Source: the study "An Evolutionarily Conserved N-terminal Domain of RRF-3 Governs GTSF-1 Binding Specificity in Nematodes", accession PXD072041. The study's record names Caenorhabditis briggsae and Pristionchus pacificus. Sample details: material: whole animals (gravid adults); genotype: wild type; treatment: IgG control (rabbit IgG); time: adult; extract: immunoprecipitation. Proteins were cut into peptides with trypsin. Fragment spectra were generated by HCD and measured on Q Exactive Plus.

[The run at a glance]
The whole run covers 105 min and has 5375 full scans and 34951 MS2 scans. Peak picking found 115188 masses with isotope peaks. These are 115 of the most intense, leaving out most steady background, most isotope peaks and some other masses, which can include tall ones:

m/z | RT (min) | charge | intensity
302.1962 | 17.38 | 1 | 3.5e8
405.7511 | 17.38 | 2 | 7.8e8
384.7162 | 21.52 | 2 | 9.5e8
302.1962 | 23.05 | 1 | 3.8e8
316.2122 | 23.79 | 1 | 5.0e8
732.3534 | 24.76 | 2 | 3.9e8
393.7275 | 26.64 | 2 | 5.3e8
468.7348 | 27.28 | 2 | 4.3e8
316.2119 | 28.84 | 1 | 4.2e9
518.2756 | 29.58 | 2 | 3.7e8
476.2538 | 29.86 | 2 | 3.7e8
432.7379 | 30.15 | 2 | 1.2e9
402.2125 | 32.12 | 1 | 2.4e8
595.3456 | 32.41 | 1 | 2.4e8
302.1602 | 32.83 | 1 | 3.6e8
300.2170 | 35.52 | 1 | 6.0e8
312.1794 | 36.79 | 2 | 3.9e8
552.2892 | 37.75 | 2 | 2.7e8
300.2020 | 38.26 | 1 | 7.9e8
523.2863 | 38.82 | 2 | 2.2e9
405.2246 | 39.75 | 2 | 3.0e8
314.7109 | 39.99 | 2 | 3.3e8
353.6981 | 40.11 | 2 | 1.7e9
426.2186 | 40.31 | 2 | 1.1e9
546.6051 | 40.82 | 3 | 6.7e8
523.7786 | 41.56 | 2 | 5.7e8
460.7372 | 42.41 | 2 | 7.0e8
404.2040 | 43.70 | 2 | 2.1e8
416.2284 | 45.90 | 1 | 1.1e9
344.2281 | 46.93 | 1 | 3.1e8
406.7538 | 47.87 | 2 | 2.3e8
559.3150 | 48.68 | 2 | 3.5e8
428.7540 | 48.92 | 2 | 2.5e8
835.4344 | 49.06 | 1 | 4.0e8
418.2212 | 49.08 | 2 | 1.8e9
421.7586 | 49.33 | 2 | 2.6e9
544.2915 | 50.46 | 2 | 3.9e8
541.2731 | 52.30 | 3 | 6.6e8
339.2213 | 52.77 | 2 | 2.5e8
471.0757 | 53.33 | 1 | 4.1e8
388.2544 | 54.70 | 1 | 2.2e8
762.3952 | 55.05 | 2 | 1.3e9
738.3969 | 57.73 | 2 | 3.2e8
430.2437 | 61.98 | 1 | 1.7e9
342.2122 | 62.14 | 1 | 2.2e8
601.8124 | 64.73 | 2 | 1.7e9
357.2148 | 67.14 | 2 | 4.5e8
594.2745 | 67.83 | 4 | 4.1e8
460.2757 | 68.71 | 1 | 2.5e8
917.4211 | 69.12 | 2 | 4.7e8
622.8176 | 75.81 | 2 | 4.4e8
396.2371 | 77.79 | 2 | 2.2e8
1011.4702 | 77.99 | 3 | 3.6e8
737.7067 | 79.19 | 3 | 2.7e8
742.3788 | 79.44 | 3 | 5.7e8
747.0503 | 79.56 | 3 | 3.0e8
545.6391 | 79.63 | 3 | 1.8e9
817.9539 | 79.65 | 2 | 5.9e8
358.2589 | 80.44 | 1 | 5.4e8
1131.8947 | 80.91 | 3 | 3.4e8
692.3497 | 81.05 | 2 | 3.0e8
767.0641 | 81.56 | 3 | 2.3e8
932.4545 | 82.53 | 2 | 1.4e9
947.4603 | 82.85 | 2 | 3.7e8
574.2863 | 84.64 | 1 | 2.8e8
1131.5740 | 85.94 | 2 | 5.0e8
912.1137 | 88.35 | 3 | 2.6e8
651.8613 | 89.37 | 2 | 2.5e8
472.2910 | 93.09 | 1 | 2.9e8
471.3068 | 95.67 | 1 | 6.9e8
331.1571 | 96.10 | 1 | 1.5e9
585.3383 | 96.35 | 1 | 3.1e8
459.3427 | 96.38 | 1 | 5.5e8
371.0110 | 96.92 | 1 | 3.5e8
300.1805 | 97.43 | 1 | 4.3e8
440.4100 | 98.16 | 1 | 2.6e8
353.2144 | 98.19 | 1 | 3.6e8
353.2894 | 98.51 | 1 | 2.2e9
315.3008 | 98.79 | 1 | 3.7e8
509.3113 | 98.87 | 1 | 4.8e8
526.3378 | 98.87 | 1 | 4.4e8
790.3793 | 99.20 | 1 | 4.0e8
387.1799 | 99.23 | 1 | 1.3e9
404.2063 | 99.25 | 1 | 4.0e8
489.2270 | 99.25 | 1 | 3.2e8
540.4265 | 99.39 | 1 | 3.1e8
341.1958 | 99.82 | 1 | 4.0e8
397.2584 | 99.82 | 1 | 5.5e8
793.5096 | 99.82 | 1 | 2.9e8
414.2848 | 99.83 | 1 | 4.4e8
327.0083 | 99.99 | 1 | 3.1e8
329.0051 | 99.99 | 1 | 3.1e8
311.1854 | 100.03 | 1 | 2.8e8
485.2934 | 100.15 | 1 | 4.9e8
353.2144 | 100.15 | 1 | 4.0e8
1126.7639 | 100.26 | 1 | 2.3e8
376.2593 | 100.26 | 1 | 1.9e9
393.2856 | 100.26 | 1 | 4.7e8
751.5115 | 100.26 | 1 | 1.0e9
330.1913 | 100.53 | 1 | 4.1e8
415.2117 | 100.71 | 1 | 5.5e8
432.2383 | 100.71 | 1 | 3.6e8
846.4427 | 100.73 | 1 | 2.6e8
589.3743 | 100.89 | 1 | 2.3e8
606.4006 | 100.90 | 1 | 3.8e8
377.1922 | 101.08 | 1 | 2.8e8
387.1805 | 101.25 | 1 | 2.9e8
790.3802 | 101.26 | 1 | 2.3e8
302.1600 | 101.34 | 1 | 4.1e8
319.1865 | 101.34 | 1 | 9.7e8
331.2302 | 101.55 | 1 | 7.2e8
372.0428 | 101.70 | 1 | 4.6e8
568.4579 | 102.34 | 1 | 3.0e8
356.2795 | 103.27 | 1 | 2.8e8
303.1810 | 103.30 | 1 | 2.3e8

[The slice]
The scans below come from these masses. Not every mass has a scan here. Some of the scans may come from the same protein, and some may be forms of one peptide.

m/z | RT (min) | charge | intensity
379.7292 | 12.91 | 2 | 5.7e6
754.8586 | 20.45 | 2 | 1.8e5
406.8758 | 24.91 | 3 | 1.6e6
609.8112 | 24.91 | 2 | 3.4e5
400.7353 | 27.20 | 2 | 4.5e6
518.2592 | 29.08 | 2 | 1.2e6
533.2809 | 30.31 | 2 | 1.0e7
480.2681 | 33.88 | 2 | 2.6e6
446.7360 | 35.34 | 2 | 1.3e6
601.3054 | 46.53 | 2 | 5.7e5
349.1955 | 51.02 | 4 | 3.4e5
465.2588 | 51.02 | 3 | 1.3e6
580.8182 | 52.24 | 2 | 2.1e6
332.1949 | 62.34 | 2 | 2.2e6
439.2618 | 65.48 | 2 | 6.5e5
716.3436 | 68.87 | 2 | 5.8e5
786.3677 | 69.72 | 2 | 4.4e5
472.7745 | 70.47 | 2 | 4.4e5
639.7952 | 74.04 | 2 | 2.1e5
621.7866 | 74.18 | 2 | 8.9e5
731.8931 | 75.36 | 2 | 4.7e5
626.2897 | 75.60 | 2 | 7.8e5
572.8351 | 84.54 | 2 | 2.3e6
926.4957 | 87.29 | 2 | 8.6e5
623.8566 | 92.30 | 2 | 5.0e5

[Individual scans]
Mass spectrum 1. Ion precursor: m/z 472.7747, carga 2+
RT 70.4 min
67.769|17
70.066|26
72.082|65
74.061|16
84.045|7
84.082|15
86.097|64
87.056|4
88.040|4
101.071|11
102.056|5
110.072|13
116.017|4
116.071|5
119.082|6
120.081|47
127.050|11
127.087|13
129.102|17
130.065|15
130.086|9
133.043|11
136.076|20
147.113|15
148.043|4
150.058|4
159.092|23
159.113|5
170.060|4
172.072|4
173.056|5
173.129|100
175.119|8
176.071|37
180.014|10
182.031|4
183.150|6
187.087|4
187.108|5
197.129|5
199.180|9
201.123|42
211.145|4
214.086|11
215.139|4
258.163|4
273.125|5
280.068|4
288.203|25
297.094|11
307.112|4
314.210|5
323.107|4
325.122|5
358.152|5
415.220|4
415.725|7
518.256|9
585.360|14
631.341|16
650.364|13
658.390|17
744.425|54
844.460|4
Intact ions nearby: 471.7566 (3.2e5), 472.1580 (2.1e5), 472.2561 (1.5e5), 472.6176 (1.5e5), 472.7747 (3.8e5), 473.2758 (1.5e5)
Annotation: y1 +R at 175.119; y2 +L at 288.203; y4 +DD at 518.256; y5 +I at 631.341; y6 +L at 744.425; b2 +TV at 201.123; b3 +L at 314.210; a1 at 74.061; a2 at 173.129; imm V at 72.082; imm L/I at 86.097; imm D at 88.040
Candidate: TVLIDDLR - 65% / something unlisted - 35%

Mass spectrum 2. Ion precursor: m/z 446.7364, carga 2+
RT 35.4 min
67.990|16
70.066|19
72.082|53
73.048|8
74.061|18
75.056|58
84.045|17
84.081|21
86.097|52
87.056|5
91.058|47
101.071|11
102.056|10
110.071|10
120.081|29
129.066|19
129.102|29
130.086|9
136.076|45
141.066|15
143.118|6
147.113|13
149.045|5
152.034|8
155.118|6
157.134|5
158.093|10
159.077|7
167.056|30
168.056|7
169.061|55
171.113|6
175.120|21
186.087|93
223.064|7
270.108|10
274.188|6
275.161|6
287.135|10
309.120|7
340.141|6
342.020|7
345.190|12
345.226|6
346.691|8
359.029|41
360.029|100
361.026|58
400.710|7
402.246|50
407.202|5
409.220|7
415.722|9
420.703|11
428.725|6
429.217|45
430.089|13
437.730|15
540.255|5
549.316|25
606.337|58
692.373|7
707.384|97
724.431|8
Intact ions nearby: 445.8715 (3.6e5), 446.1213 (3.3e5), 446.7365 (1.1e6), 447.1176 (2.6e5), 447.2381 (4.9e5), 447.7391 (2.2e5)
Annotation: y1 +R at 175.120; y2 +V at 274.188; y3 +A at 345.226; y4 +G at 402.246; y5 +F at 549.316; y5 2+ at 275.161; y6 +G at 606.337; y7 +T at 707.384; b2 +GQ at 186.087; b3 +T at 287.135; y7-H2O 2+ at 345.190; y8-H2O 2+ at 409.220; b2-NH3 at 169.061; b3-NH3 at 270.108; a2 at 158.093; precursor-H2O 2+ at 437.730; imm V at 72.082; imm T at 74.061; imm Q-NH3 at 84.045; imm Q at 101.071; imm F at 120.081
Candidate: GQTGFGAVR - 99%

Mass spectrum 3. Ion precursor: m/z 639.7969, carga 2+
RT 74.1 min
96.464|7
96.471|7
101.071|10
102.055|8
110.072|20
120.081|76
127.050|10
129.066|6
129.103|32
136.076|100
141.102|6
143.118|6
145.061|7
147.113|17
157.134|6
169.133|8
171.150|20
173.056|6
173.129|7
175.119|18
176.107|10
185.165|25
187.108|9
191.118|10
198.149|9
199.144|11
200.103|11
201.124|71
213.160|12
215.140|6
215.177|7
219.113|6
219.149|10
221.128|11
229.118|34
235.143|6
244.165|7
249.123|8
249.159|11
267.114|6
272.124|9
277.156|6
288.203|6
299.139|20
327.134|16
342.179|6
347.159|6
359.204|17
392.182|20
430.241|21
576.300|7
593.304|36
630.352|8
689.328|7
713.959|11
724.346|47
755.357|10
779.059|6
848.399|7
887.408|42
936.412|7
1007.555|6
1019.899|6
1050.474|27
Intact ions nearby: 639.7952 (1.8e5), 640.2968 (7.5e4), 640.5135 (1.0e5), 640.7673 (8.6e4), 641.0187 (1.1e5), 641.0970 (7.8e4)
Annotation: y1 +R at 175.119; y3 +PS at 359.204; y4 +A at 430.241; y5 +Y at 593.304; y6 +M at 724.346; y7 +Y at 887.408; y8 +Y at 1050.474; b2 +DI at 229.118; b3 +Y at 392.182; y3-NH3 at 342.179; a2 at 201.124; IY-CO internal at 249.159; IY internal at 277.156; YY-CO internal at 299.139; YY internal at 327.134; imm Y at 136.076
Candidate: DIYYMYAPSR - 99%

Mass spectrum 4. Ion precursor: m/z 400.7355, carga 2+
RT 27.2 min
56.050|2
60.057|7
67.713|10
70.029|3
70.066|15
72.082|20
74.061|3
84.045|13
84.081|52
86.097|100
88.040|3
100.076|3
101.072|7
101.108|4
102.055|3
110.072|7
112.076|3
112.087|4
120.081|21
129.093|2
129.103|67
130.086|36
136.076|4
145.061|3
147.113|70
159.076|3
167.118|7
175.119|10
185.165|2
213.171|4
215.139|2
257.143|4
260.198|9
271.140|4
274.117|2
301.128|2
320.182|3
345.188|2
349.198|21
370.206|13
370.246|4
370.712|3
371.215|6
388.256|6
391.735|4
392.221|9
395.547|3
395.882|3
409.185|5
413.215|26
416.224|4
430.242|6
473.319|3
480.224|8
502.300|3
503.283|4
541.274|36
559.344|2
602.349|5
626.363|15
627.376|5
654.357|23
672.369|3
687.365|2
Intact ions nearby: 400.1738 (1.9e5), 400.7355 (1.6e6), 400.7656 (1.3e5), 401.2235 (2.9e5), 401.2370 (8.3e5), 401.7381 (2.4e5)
Annotation: y1 +K at 147.113; y2 +L at 260.198; y4 +GA at 388.256; y5 +D at 503.283; y6 +V at 602.349; b3 +(ac)-RVD at 413.215; b5 +GA at 541.274; b5 2+ at 271.140; b6 +L at 654.357; y1-H2O at 129.103; y1-NH3 at 130.086; y4-H2O at 370.246; a6 at 626.363; precursor-NH3 2+ at 392.221; imm V at 72.082; imm K-NH3 at 84.081; imm L/I at 86.097; imm D at 88.040; imm K at 101.108; imm R-NH3 at 112.087
Candidate: (ac)-RVDGALK - 85% / something unlisted - 15%

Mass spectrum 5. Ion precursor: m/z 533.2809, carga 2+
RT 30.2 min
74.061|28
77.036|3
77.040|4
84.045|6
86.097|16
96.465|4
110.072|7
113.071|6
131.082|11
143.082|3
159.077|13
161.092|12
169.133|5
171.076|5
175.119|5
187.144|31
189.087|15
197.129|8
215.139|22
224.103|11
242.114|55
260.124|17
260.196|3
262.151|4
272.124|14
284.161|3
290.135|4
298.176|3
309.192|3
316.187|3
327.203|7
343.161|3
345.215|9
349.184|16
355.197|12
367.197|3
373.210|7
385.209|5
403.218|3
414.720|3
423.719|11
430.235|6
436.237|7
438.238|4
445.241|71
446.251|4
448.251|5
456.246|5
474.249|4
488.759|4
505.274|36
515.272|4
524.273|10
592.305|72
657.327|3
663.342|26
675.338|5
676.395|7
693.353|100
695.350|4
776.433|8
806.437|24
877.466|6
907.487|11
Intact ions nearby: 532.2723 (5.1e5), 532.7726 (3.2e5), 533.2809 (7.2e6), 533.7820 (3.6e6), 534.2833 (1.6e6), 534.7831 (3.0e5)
Annotation: y1 +R at 175.119; y2 +S at 262.151; y3 +S at 349.184; y6 +SKE at 693.353; y7 +I at 806.437; y8 +A at 877.466; b2 +TS at 189.087; b3 +A at 260.124; b4 +I at 373.210; y6-H2O at 675.338; y8-H2O 2+ at 430.235; y9-NH3 2+ at 474.249; b2-H2O at 171.076; b3-H2O at 242.114; b4-H2O at 355.197; a1 at 74.061; a2 at 161.092; a4 at 345.215; precursor-H2O 2+ at 524.273; SA-CO internal at 131.082; SA internal at 159.077; imm E-H2O at 84.045; imm L/I at 86.097
Candidate: TSAISKESSR - 99%

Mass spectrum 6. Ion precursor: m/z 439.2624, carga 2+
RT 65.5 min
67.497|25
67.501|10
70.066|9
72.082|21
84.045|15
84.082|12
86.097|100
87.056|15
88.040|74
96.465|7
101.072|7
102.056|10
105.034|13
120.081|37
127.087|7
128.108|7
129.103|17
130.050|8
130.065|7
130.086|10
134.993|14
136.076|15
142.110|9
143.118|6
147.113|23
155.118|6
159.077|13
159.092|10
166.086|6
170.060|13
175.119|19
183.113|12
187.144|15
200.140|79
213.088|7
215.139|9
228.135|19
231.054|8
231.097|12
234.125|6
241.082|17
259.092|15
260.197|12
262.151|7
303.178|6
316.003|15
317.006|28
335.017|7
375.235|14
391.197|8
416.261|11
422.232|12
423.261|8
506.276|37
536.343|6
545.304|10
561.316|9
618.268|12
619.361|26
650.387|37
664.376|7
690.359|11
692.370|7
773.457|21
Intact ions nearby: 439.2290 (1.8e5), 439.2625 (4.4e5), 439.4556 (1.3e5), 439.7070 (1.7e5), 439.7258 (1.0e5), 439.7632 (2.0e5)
Annotation: y1 +K at 147.113; y2 +L at 260.197; y3 +Y at 423.261; y4 +L at 536.343; y5 +N at 650.387; b2 +NI at 228.135; y1-H2O at 129.103; y1-NH3 at 130.086; a1 at 87.056; a2 at 200.140; NLY internal at 391.197; imm K-NH3 at 84.082; imm L/I at 86.097; imm Y at 136.076
Candidate: NINLYLK - 85% / something unlisted - 15%

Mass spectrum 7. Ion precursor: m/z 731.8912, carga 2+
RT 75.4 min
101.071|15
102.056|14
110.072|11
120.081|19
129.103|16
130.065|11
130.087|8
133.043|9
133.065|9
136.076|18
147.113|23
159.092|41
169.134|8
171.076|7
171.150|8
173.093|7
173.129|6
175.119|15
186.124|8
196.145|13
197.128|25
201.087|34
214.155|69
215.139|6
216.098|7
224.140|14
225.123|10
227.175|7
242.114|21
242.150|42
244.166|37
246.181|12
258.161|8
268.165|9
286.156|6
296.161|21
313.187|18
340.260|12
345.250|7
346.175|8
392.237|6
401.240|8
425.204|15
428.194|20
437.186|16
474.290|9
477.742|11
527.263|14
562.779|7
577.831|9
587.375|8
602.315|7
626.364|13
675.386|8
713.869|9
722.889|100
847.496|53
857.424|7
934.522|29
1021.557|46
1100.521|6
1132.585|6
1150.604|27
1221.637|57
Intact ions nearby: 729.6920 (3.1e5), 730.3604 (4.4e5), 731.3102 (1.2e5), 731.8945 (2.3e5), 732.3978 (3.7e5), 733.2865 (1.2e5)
Annotation: y1 +K at 147.113; y2 +V at 246.181; y3 +V at 345.250; y4 +E at 474.290; y5 +L at 587.375; y7 +PY at 847.496; y8 +S at 934.522; y9 +S at 1021.557; y10 +E at 1150.604; y11 +A at 1221.637; b2 +QL at 242.150; b3 +A at 313.187; y1-H2O at 129.103; y1-NH3 at 130.087; y10-H2O at 1132.585; y11-H2O 2+ at 602.315; b2-H2O at 224.140; b2-NH3 at 225.123; b3-NH3 at 296.161; b4-NH3 at 425.204; b10-H2O at 1100.521; a1 at 101.071; a2 at 214.155; precursor-H2O 2+ at 722.889; AE-CO internal at 173.093; AE internal at 201.087; imm E at 102.056; imm Y at 136.076
Candidate: QLAESSPYLEVVK - 99%

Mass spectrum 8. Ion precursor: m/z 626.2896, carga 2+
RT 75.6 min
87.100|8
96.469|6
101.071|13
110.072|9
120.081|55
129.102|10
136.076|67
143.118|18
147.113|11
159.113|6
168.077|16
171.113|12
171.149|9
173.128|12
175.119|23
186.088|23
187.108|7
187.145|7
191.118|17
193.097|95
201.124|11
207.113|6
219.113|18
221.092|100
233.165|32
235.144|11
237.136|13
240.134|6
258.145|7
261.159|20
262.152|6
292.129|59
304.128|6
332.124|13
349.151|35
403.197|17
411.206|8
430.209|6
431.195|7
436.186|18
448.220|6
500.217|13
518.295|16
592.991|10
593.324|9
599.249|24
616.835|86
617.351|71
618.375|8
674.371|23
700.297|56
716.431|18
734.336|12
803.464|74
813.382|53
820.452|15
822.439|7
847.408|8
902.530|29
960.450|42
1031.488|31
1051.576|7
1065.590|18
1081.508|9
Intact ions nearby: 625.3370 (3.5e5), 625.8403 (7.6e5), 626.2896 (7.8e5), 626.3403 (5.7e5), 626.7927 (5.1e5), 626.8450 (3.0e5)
Annotation: y1 +K at 147.113; y3 +C(cam)E at 436.186; y4 +Y at 599.249; y5 +T at 700.297; y6 +L at 813.382; y7 +F at 960.450; y8 +A at 1031.488; b2 +GY at 221.092; b3 +A at 292.129; y1-H2O at 129.102; y2-H2O at 258.145; a2 at 193.097; AF-CO internal at 191.118; AF internal at 219.113; FL-CO internal at 233.165; FL internal at 261.159; imm F at 120.081; imm Y at 136.076
Candidate: GYAFLTYC(cam)EK - 99%
Apparently also in the isolation window: QGYVSVVETLR, charge 2, m/z 625.84; its peaks: y1 at 175.119; b2 at 186.088; b3 at 349.151; b4 at 448.220; y4 at 518.295; y6 at 716.431; y7 at 803.464; y8 at 902.530; y9 at 1065.590

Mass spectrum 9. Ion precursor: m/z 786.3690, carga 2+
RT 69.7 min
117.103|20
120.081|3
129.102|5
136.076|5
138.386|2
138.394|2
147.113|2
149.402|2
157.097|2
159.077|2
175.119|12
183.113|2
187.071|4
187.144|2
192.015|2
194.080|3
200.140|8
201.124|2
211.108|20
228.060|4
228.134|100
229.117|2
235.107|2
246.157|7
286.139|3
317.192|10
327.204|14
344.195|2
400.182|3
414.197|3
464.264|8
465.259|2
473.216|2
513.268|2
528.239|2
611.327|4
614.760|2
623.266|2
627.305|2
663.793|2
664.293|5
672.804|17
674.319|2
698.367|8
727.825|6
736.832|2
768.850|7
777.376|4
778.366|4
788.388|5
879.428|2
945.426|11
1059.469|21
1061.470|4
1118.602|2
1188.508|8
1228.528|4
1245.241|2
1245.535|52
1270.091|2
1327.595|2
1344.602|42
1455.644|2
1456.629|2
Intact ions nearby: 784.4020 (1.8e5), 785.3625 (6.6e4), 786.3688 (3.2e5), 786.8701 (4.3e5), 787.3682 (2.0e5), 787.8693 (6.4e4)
Annotation: y1 +R at 175.119; y2 +A at 246.157; y3 +A at 317.192; y4 +F at 464.264; y5 +F at 611.327; y6 +S at 698.367; y8 +C(cam)S at 945.426; y8 2+ at 473.216; y9 +N at 1059.469; y10 +E at 1188.508; y11 +G at 1245.535; y11 2+ at 623.266; y12 +V at 1344.602; y12 2+ at 672.804; y13 2+ +Q at 736.832; b2 +VQ at 228.134; b3 +V at 327.204; b5 +GE at 513.268; b6 +N at 627.305; y11-NH3 2+ at 614.760; y12-NH3 at 1327.595; y12-H2O 2+ at 663.793; y12-NH3 2+ at 664.293; y13-NH3 at 1455.644; y13-H2O 2+ at 727.825; b2-NH3 at 211.108; a2 at 200.140; precursor-H2O 2+ at 777.376; VG-CO internal at 129.102; VG internal at 157.097; GE-CO internal at 159.077; GE internal at 187.071; SF internal at 235.107; VGE internal at 286.139; VGEN internal at 400.182; QVGE internal at 414.197; imm F at 120.081
Candidate: VQVGENC(cam)SSFFAAR - 99%

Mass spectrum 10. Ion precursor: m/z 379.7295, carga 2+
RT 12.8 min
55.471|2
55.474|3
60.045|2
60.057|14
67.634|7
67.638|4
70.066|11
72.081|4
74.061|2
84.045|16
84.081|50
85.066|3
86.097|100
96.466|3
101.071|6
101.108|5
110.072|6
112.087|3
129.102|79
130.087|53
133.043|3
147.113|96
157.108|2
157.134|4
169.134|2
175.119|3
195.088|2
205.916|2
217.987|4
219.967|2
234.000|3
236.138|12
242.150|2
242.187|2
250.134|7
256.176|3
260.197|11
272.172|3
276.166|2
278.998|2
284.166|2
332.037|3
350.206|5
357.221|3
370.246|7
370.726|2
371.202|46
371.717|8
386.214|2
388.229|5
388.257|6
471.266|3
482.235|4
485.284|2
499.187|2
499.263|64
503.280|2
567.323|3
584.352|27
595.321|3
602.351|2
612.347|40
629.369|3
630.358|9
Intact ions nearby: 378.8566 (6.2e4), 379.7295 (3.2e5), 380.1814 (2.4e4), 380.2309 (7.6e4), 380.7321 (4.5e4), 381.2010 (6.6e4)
Relative to scan 4, this peptide measures about 42.01 Da lighter. Shared peaks include that scan's y1, y2, y4, y5 and y6. Moved by the same mass, divided by the ion's charge: that scan's b3 to 371.202, b5 to 499.263, b5 2+ to 250.134, b6 to 612.347.
Annotation: y1 +K at 147.113; y2 +L at 260.197; y4 +GA at 388.257; y5 +D at 503.280; y6 +V at 602.351; b2 +RV at 256.176; b3 +D at 371.202; b5 +GA at 499.263; b5 2+ at 250.134; b6 +L at 612.347; y1-H2O at 129.102; y1-NH3 at 130.087; y2-H2O at 242.187; y4-H2O at 370.246; b5-NH3 at 482.235; b6-NH3 at 595.321; a5 at 471.266; a6 at 584.352; precursor-H2O 2+ at 370.726; GAL internal at 242.150; imm V at 72.081; imm K-NH3 at 84.081; imm L/I at 86.097; imm K at 101.108; imm R-NH3 at 112.087
Candidate: RVDGALK - 98%

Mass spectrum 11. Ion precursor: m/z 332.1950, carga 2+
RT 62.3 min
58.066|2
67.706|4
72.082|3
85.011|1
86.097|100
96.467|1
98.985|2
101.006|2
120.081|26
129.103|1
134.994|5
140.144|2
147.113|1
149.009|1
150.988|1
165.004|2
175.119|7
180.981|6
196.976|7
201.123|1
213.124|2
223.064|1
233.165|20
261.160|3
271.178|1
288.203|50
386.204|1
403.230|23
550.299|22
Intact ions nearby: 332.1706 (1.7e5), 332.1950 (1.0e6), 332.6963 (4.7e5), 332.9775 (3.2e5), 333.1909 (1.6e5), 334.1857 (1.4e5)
Annotation: y1 +K at 147.113; y5 at 403.230; y6 +F at 550.299; b2 +LF at 261.160; y1-H2O at 129.103; y2-NH3 at 201.123; y3-H2O at 271.178; y5-NH3 at 386.204; a2 at 233.165; imm L/I at 86.097; imm F at 120.081
Candidate: LFGGAAK - 45% / something unlisted - 55%

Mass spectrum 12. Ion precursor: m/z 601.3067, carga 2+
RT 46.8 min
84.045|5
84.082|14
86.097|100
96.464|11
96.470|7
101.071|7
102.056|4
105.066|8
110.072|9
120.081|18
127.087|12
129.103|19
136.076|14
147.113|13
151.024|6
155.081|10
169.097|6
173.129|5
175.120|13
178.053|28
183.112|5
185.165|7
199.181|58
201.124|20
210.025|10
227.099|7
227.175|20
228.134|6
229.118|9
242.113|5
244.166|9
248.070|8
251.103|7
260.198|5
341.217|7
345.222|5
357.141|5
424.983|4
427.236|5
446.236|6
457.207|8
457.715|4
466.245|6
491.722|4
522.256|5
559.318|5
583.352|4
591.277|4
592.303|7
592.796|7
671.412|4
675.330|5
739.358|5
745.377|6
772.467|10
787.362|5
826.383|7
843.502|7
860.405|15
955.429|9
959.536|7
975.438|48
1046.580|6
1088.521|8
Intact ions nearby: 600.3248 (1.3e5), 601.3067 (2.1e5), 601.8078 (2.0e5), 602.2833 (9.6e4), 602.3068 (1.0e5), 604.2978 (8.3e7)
Annotation: y1 +K at 147.113; y4 +NQG at 446.236; y5 +L at 559.318; y7 +GE at 745.377; y8 +D at 860.405; y9 +D at 975.438; y10 +L at 1088.521; b2 +IL at 227.175; y1-H2O at 129.103; a2 at 199.181; precursor-H2O 2+ at 592.303; precursor-NH3 2+ at 592.796; LD-CO internal at 201.124; LN internal at 228.134; LD internal at 229.118; imm E-H2O at 84.045; imm K-NH3 at 84.082; imm L/I at 86.097; imm Q at 101.071; imm E at 102.056
Candidate: ILDDGELNQGK - 95%

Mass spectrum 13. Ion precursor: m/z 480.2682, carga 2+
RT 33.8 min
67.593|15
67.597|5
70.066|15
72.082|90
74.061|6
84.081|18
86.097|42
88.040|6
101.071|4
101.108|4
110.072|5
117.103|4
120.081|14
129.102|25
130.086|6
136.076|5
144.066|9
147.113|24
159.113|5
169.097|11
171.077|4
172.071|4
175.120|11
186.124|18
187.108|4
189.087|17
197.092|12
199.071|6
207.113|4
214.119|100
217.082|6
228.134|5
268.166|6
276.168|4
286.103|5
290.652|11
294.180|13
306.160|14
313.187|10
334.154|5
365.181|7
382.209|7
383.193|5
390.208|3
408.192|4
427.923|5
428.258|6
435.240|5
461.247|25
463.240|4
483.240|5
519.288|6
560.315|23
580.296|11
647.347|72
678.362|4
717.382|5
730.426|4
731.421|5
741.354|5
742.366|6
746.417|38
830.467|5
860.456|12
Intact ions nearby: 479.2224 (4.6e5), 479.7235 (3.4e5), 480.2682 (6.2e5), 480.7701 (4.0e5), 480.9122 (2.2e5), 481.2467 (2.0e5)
Annotation: y1 +R at 175.120; y2 +T at 276.168; y3 +N at 390.208; y4 +A at 461.247; y5 +V at 560.315; y6 +S at 647.347; y7 +V at 746.417; y8 +N at 860.456; b2 +VN at 214.119; b3 +V at 313.187; b2-NH3 at 197.092; b4-H2O at 382.209; b4-NH3 at 383.193; a2 at 186.124; VS-CO internal at 159.113; VS-H2O internal at 169.097; VS internal at 187.108; imm V at 72.082; imm T at 74.061
Candidate: VNVSVANTR - 99%

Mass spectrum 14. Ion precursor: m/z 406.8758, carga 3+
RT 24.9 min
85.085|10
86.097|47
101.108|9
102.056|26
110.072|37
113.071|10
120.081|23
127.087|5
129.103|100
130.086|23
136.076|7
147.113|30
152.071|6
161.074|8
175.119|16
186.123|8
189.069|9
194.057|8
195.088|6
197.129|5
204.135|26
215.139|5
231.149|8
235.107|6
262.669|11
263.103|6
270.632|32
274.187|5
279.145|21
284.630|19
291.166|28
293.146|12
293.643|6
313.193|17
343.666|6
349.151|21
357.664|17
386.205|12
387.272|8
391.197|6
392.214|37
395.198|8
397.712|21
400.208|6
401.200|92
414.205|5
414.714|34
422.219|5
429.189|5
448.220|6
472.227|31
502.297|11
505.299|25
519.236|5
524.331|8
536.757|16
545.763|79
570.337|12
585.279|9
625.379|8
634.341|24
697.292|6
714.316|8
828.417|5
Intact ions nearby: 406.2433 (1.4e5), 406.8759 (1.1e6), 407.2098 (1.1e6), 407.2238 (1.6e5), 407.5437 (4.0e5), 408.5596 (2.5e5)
Annotation: y1 +K at 147.113; y2 +G at 204.135; y3 +S at 291.166; y4 +T at 392.214; y5 +I at 505.299; y6 +E at 634.341; y7 2+ +H at 386.205; y8 +G at 828.417; y8 2+ at 414.714; y9 2+ +D at 472.227; y10 2+ +F at 545.763; b3 +KFD at 391.197; b4 +G at 448.220; b5 +H at 585.279; b5 2+ at 293.146; b6 +E at 714.316; b6 2+ at 357.664; b7 2+ +I at 414.205; b10 2+ +TSG at 536.757; y1-H2O at 129.103; y1-NH3 at 130.086; y2-H2O at 186.123; b5-NH3 2+ at 284.630; b6-NH3 at 697.292; b6-NH3 2+ at 349.151; a1 at 101.108; precursor-NH3 3+ at 401.200; GH internal at 195.088; IT-H2O internal at 197.129; IT internal at 215.139; FD-CO internal at 235.107; FD internal at 263.103; imm L/I at 86.097; imm E at 102.056; imm H at 110.072; imm F at 120.081
Candidate: KFDGHEITSGK - 99%

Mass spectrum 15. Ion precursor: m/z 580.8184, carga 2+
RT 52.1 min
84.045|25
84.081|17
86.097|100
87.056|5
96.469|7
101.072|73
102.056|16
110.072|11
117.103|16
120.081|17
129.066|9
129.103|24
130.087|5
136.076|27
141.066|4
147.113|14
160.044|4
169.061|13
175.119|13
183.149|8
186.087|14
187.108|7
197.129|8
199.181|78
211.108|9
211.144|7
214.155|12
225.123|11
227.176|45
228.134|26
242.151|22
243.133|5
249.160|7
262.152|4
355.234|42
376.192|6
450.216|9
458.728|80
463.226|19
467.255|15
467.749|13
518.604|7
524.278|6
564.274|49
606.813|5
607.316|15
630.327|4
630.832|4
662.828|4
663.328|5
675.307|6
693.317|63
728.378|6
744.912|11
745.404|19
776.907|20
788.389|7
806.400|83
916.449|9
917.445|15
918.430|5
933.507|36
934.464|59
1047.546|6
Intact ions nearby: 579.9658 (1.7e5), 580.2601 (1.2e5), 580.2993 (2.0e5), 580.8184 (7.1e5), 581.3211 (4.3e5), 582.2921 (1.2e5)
Annotation: y1 +R at 175.119; y2 +S at 262.152; y3 +N at 376.192; y4 +S at 463.226; y5 +T at 564.274; y6 +E at 693.317; y7 +L at 806.400; y8 +Q at 934.464; y9 +L at 1047.546; y9 2+ at 524.278; b2 +LL at 227.176; b3 +Q at 355.234; y6-H2O at 675.307; y7-H2O at 788.389; y8-H2O at 916.449; y8-H2O 2+ at 458.728; a2 at 199.181; LQ-CO internal at 214.155; LE-H2O internal at 225.123; LQ internal at 242.151; LE internal at 243.133; imm E-H2O at 84.045; imm L/I at 86.097; imm N at 87.056; imm Q at 101.072; imm E at 102.056
Candidate: LLQLETSNSR - 99%

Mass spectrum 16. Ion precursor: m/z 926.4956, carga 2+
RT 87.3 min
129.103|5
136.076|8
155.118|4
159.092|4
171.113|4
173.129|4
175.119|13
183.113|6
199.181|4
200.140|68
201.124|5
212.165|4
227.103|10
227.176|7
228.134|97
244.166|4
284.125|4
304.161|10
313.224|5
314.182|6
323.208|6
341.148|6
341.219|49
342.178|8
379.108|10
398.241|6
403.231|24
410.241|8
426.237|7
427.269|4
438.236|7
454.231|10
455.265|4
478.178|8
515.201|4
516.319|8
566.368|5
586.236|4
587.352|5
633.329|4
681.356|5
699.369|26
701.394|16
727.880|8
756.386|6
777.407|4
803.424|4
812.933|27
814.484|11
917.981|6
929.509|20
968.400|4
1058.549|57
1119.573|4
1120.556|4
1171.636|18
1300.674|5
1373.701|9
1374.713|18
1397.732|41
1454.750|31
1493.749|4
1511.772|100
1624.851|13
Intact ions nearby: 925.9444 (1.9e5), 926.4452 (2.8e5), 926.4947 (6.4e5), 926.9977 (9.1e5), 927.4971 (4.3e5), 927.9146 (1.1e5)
Annotation: y1 +R at 175.119; y2 +E at 304.161; y3 +V at 403.231; y4 +I at 516.319; y5 +A at 587.352; y6 +N at 701.394; y7 +I at 814.484; y8 +D at 929.509; y9 +E at 1058.549; y10 +I at 1171.636; y11 +E at 1300.674; y12 +P at 1397.732; y12 2+ at 699.369; y13 +G at 1454.750; y13 2+ at 727.880; y14 +G at 1511.772; y14 2+ at 756.386; y15 +I at 1624.851; y15 2+ at 812.933; b2 +NL at 228.134; b3 +I at 341.219; b4 +G at 398.241; b5 +G at 455.265; b7 +PE at 681.356; y14-H2O at 1493.749; b3-H2O at 323.208; b5-NH3 at 438.236; b8-NH3 at 777.407; a2 at 200.140; a3 at 313.224; a5 at 427.269; precursor-NH3 2+ at 917.981; IG internal at 171.113; LI-CO internal at 199.181; PE internal at 227.103; LI internal at 227.176; GPE internal at 284.125; GGPE internal at 341.148
Candidate: NLIGGPEIEDINAIVER - 99%

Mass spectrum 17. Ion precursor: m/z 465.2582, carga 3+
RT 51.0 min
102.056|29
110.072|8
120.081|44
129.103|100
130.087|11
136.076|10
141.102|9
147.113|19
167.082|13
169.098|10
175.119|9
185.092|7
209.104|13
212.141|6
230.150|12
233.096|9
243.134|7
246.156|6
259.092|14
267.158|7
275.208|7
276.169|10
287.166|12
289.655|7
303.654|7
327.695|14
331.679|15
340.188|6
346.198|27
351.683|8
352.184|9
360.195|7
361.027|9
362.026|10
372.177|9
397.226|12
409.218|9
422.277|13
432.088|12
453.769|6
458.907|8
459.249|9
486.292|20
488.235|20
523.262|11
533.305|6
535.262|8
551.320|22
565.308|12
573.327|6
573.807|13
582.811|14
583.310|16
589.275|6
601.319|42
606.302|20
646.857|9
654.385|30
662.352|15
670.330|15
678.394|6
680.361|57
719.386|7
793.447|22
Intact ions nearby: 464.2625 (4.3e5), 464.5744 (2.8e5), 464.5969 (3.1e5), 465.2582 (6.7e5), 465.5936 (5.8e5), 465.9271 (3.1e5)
Annotation: y1 +K at 147.113; y2 +K at 275.208; y3 +F at 422.277; y4 +E at 551.320; y5 +E at 680.361; y6 +L at 793.447; y6 2+ at 397.226; y7 2+ +I at 453.769; y9 2+ +EE at 582.811; y10 2+ +K at 646.857; b2 +TK at 230.150; b4 +EE at 488.235; b5 +I at 601.319; y1-H2O at 129.103; y1-NH3 at 130.087; y4-H2O at 533.305; y4-H2O 2+ at 267.158; y5-H2O at 662.352; y5-H2O 2+ at 331.679; y9-H2O 2+ at 573.807; b2-H2O at 212.141; b5-H2O at 583.310; a5 at 573.327; precursor-H2O 3+ at 459.249; EI internal at 243.134; EE internal at 259.092; FK internal at 276.169; EEI internal at 372.177; imm E at 102.056; imm F at 120.081
Candidate: TKEEILEEFKK - 99%

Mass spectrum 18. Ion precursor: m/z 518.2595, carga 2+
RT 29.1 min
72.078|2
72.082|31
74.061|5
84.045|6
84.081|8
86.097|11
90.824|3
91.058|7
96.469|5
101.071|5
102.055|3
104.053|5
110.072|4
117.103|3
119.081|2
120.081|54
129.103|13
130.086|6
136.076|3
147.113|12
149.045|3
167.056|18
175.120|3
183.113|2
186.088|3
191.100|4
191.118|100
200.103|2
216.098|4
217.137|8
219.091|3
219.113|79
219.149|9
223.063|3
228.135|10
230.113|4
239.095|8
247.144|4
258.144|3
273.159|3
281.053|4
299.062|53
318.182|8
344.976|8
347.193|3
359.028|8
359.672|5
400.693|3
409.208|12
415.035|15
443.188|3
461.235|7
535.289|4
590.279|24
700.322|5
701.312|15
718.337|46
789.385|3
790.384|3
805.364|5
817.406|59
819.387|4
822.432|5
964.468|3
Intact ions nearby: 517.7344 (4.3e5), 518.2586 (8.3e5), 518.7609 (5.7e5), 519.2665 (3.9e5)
Annotation: y1 +K at 147.113; y3 +AE at 347.193; y4 +N at 461.235; y5 +E at 590.279; y6 +Q at 718.337; y6 2+ at 359.672; y7 +V at 817.406; y7 2+ at 409.208; y8 +F at 964.468; b2 +AF at 219.113; b3 +V at 318.182; y1-H2O at 129.103; y1-NH3 at 130.086; y2-H2O at 258.144; y6-H2O at 700.322; y6-NH3 at 701.312; y7-NH3 2+ at 400.693; a2 at 191.118; NA internal at 186.088; FV-CO internal at 219.149; VQ internal at 228.135; FV internal at 247.144; QENA internal at 443.188; imm V at 72.082; imm E-H2O at 84.045; imm K-NH3 at 84.081; imm Q at 101.071; imm E at 102.055; imm F at 120.081
Candidate: AFVQENAEK - 99%

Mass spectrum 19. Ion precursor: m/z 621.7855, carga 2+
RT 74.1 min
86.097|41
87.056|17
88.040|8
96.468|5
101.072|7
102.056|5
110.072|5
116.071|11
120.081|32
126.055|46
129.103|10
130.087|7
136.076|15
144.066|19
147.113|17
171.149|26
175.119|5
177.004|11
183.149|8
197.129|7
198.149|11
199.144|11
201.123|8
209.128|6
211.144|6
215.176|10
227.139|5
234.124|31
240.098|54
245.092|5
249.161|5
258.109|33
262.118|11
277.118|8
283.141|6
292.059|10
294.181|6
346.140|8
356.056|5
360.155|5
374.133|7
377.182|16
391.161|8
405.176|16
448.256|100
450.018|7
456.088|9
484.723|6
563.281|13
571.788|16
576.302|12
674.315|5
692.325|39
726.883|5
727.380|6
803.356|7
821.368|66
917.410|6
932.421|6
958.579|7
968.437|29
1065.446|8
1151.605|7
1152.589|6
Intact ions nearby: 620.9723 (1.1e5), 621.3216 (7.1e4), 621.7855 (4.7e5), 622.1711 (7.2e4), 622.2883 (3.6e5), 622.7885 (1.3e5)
Annotation: no ion series assigned
Candidate: unassigned

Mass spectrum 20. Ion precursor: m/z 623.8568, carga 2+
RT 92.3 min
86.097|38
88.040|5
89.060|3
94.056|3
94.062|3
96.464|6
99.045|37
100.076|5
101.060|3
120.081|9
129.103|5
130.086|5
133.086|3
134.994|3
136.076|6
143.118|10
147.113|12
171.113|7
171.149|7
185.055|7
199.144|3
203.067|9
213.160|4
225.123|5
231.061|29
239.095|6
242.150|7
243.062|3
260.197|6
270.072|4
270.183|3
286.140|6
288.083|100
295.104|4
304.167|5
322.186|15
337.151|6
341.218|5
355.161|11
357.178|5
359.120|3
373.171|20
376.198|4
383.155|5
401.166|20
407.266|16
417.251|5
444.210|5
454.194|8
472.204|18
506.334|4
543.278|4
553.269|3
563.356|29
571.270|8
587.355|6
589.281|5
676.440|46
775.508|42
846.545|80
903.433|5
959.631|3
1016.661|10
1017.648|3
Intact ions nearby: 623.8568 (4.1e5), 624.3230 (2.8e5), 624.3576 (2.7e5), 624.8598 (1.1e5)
Annotation: y1 +K at 147.113; y2 +I at 260.197; y3 +F at 407.266; y4 +V at 506.334; y5 +G at 563.356; y6 +I at 676.440; y7 +V at 775.508; y8 +A at 846.545; y9 +L at 959.631; b2 +DD at 231.061; b3 +G at 288.083; b4 +L at 401.166; b5 +A at 472.204; b6 +V at 571.270; y1-H2O at 129.103; y1-NH3 at 130.086; b3-H2O at 270.072; b4-H2O at 383.155; b5-H2O at 454.194; a1 at 88.040; a2 at 203.067; a4 at 373.171; a5 at 444.210; a6 at 543.278; GL-CO internal at 143.118; GL internal at 171.113; VI internal at 213.160; GLA internal at 242.150; VIG internal at 270.183; DGL internal at 286.140; GVF internal at 304.167; GLAV internal at 341.218; DGLA internal at 357.178; IGVF internal at 417.251; imm L/I at 86.097; imm F at 120.081
Candidate: DDGLAVIGVFIK - 99%

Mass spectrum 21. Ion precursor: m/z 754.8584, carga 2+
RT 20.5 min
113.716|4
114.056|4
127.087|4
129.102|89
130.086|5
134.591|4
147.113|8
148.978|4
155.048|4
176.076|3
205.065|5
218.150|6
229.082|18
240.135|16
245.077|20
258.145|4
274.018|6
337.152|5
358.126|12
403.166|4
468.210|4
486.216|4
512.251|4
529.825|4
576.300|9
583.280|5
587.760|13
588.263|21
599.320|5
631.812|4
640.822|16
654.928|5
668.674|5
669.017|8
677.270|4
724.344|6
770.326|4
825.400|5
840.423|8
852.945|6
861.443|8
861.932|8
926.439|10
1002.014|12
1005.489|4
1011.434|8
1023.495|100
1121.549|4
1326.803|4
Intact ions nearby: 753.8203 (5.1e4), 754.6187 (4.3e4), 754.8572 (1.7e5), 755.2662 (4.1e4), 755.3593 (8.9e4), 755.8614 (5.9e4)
Annotation: y1 +K at 147.113; y2 +A at 218.150; y8 at 724.344; y9 +T at 825.400; y10 +T at 926.439; y11 +P at 1023.495; y11 2+ at 512.251; y12 2+ +K at 576.300; y13 2+ +E at 640.822; b1 +(ac)-A at 114.056; b2 +D at 229.082; b3 +E at 358.126; b4 +K at 486.216; b5 +P at 583.280; y1-H2O at 129.102; y1-NH3 at 130.086; y11-H2O at 1005.489; y13-H2O 2+ at 631.812; b4-H2O at 468.210; EK-H2O internal at 240.135; DE internal at 245.077; EK internal at 258.145
Candidate: (ac)-ADEKPTTSSSSSAAK - 99%

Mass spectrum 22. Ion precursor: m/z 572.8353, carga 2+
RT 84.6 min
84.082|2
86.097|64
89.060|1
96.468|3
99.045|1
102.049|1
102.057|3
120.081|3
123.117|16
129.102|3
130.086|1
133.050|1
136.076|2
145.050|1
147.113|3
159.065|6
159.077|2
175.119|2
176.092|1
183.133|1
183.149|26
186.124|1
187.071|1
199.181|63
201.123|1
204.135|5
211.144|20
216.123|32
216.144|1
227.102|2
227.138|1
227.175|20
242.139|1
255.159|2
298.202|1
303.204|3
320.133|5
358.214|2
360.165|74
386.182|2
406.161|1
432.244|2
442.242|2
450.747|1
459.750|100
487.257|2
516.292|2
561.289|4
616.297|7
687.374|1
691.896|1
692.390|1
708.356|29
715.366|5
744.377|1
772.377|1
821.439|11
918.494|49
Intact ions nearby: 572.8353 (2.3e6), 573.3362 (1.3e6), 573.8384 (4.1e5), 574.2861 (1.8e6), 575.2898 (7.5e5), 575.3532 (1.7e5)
Annotation: y1 +K at 147.113; y2 +G at 204.135; y3 +V at 303.204; y4 +E at 432.244; y5 +E at 561.289; y6 +F at 708.356; y7 +L at 821.439; y8 +P at 918.494; y8 2+ at 459.750; y9 2+ +I at 516.292; b2 +II at 227.175; y1-H2O at 129.102; y1-NH3 at 130.086; y2-H2O at 186.124; y8-H2O 2+ at 450.747; a2 at 199.181; IP-CO internal at 183.149; IP internal at 211.144; PLF internal at 358.214; FEE internal at 406.161; PLFE internal at 487.257; PLFEE internal at 616.297; PLFEEV internal at 715.366; imm K-NH3 at 84.082; imm L/I at 86.097; imm E at 102.057; imm F at 120.081
Candidate: IIPLFEEVGK - 99%

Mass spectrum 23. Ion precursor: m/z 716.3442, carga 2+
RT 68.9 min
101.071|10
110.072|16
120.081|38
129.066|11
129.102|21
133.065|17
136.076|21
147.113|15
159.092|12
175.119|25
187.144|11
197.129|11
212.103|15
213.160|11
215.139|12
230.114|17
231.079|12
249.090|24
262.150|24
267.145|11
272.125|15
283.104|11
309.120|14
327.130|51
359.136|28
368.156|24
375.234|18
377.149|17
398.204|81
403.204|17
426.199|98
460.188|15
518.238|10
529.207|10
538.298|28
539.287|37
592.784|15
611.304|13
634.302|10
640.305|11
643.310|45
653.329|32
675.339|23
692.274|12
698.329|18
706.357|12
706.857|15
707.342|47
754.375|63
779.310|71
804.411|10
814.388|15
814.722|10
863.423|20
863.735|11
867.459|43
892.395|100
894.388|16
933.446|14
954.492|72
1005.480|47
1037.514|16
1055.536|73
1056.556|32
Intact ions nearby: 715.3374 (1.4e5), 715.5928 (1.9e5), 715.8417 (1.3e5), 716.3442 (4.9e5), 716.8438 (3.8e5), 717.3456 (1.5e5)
Annotation: y1 +R at 175.119; y2 +S at 262.150; y3 +I at 375.234; y4 +Y at 538.298; y5 +D at 653.329; y6 +T at 754.375; y7 +L at 867.459; y8 +S at 954.492; y9 +T at 1055.536; b2 +AG at 129.066; b3 +T at 230.114; b4 +M(ox) at 377.149; b9 at 894.388; y10-H2O 2+ at 592.784; y11-H2O 2+ at 643.310; b3-H2O at 212.103; b4-H2O at 359.136; b5-H2O at 460.188; a2 at 101.071; precursor-H2O 2+ at 707.342; imm Y at 136.076
Candidate: AGTM(ox)TSLTDYISR - 99%

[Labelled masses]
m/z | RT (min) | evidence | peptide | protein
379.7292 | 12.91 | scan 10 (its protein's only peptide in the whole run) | RVDGALK | Protein CBG21445 (A8Y025) (rests on one peptide)
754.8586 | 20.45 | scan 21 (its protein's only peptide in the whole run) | (ac)-ADEKPTTSSSSSAAK | Gpb-2 protein (A0A2A6BLQ9) (rests on one peptide)
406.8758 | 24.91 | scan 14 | KFDGHEITSGK | Trehalase (A0A2A6CIC8)
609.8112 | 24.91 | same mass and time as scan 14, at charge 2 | KFDGHEITSGK | Trehalase (A0A2A6CIC8)
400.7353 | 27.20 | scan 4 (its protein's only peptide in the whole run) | (ac)-RVDGALK | Protein CBG21445 (A8Y025) (rests on one peptide)
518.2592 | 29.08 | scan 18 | AFVQENAEK | Hsp-75 (A0A2A6BAN5)
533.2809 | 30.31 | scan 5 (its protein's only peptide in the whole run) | TSAISKESSR | RING-type domain-containing protein (A0AAE9D2U1) (rests on one peptide)
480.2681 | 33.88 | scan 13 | VNVSVANTR | Trehalase (A0A2A6CIC8)
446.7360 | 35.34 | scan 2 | GQTGFGAVR | clik-1
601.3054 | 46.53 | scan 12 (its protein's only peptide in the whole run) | ILDDGELNQGK | poly(A)-specific ribonuclease (A0A2A6CB47) (rests on one peptide)
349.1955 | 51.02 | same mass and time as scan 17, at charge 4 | TKEEILEEFKK | Trehalase (A0A2A6CIC8)
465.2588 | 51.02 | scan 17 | TKEEILEEFKK | Trehalase (A0A2A6CIC8)
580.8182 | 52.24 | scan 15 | LLQLETSNSR | Hsp-75 (A0A2A6BAN5)
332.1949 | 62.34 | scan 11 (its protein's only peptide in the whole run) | LFGGAAK (only a guess) | Uncharacterized protein (A0AAE9JMD5), if the peptide is right (rests on one peptide)
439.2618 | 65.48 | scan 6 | NINLYLK | Hsp-75 (A0A2A6BAN5)
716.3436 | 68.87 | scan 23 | AGTM(ox)TSLTDYISR | Hsp-75 (A0A2A6BAN5)
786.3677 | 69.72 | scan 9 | VQVGENC(cam)SSFFAAR | Cah-4 (A0A2A6CZV0)
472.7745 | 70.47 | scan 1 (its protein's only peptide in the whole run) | TVLIDDLR (uncertain) | Unc-85 (A0A8R1U6E2), if the peptide is right (rests on one peptide)
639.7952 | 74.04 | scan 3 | DIYYMYAPSR | Hsp-75 (A0A2A6BAN5)
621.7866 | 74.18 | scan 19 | no label | -
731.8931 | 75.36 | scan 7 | QLAESSPYLEVVK | Hsp-75 (A0A2A6BAN5)
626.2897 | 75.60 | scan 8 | GYAFLTYC(cam)EK | Trehalase (A0A2A6CIC8)
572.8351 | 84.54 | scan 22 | IIPLFEEVGK | Trehalase (A0A2A6CIC8)
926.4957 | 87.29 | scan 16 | NLIGGPEIEDINAIVER | Trehalase (A0A2A6CIC8)
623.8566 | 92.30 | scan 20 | DDGLAVIGVFIK | Cah-4 (A0A2A6CZV0)

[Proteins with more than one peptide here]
- Scans 3, 6, 7, 15, 18 and 23: 6 peptides of Hsp-75 (WBGene00282942, A0A2A6BAN5, Pristionchus pacificus). These scans cover residues 130-138, 362-368, 386-408 and 415-437 of its 581 residues.
- Scans 8, 13, 14, 16, 17 and 22: 6 peptides of Trehalase (WBGene00096064, A0A2A6CIC8, Pristionchus pacificus). These scans cover residues 157-173, 223-232, 249-258, 267-277, 281-289 and 300-310 of its 1238 residues.
- Scans 9 and 20: 2 peptides of Cah-4 (WBGene00106991, A0A2A6CZV0, Pristionchus pacificus). These scans cover residues 100-113 and 168-179 of its 288 residues.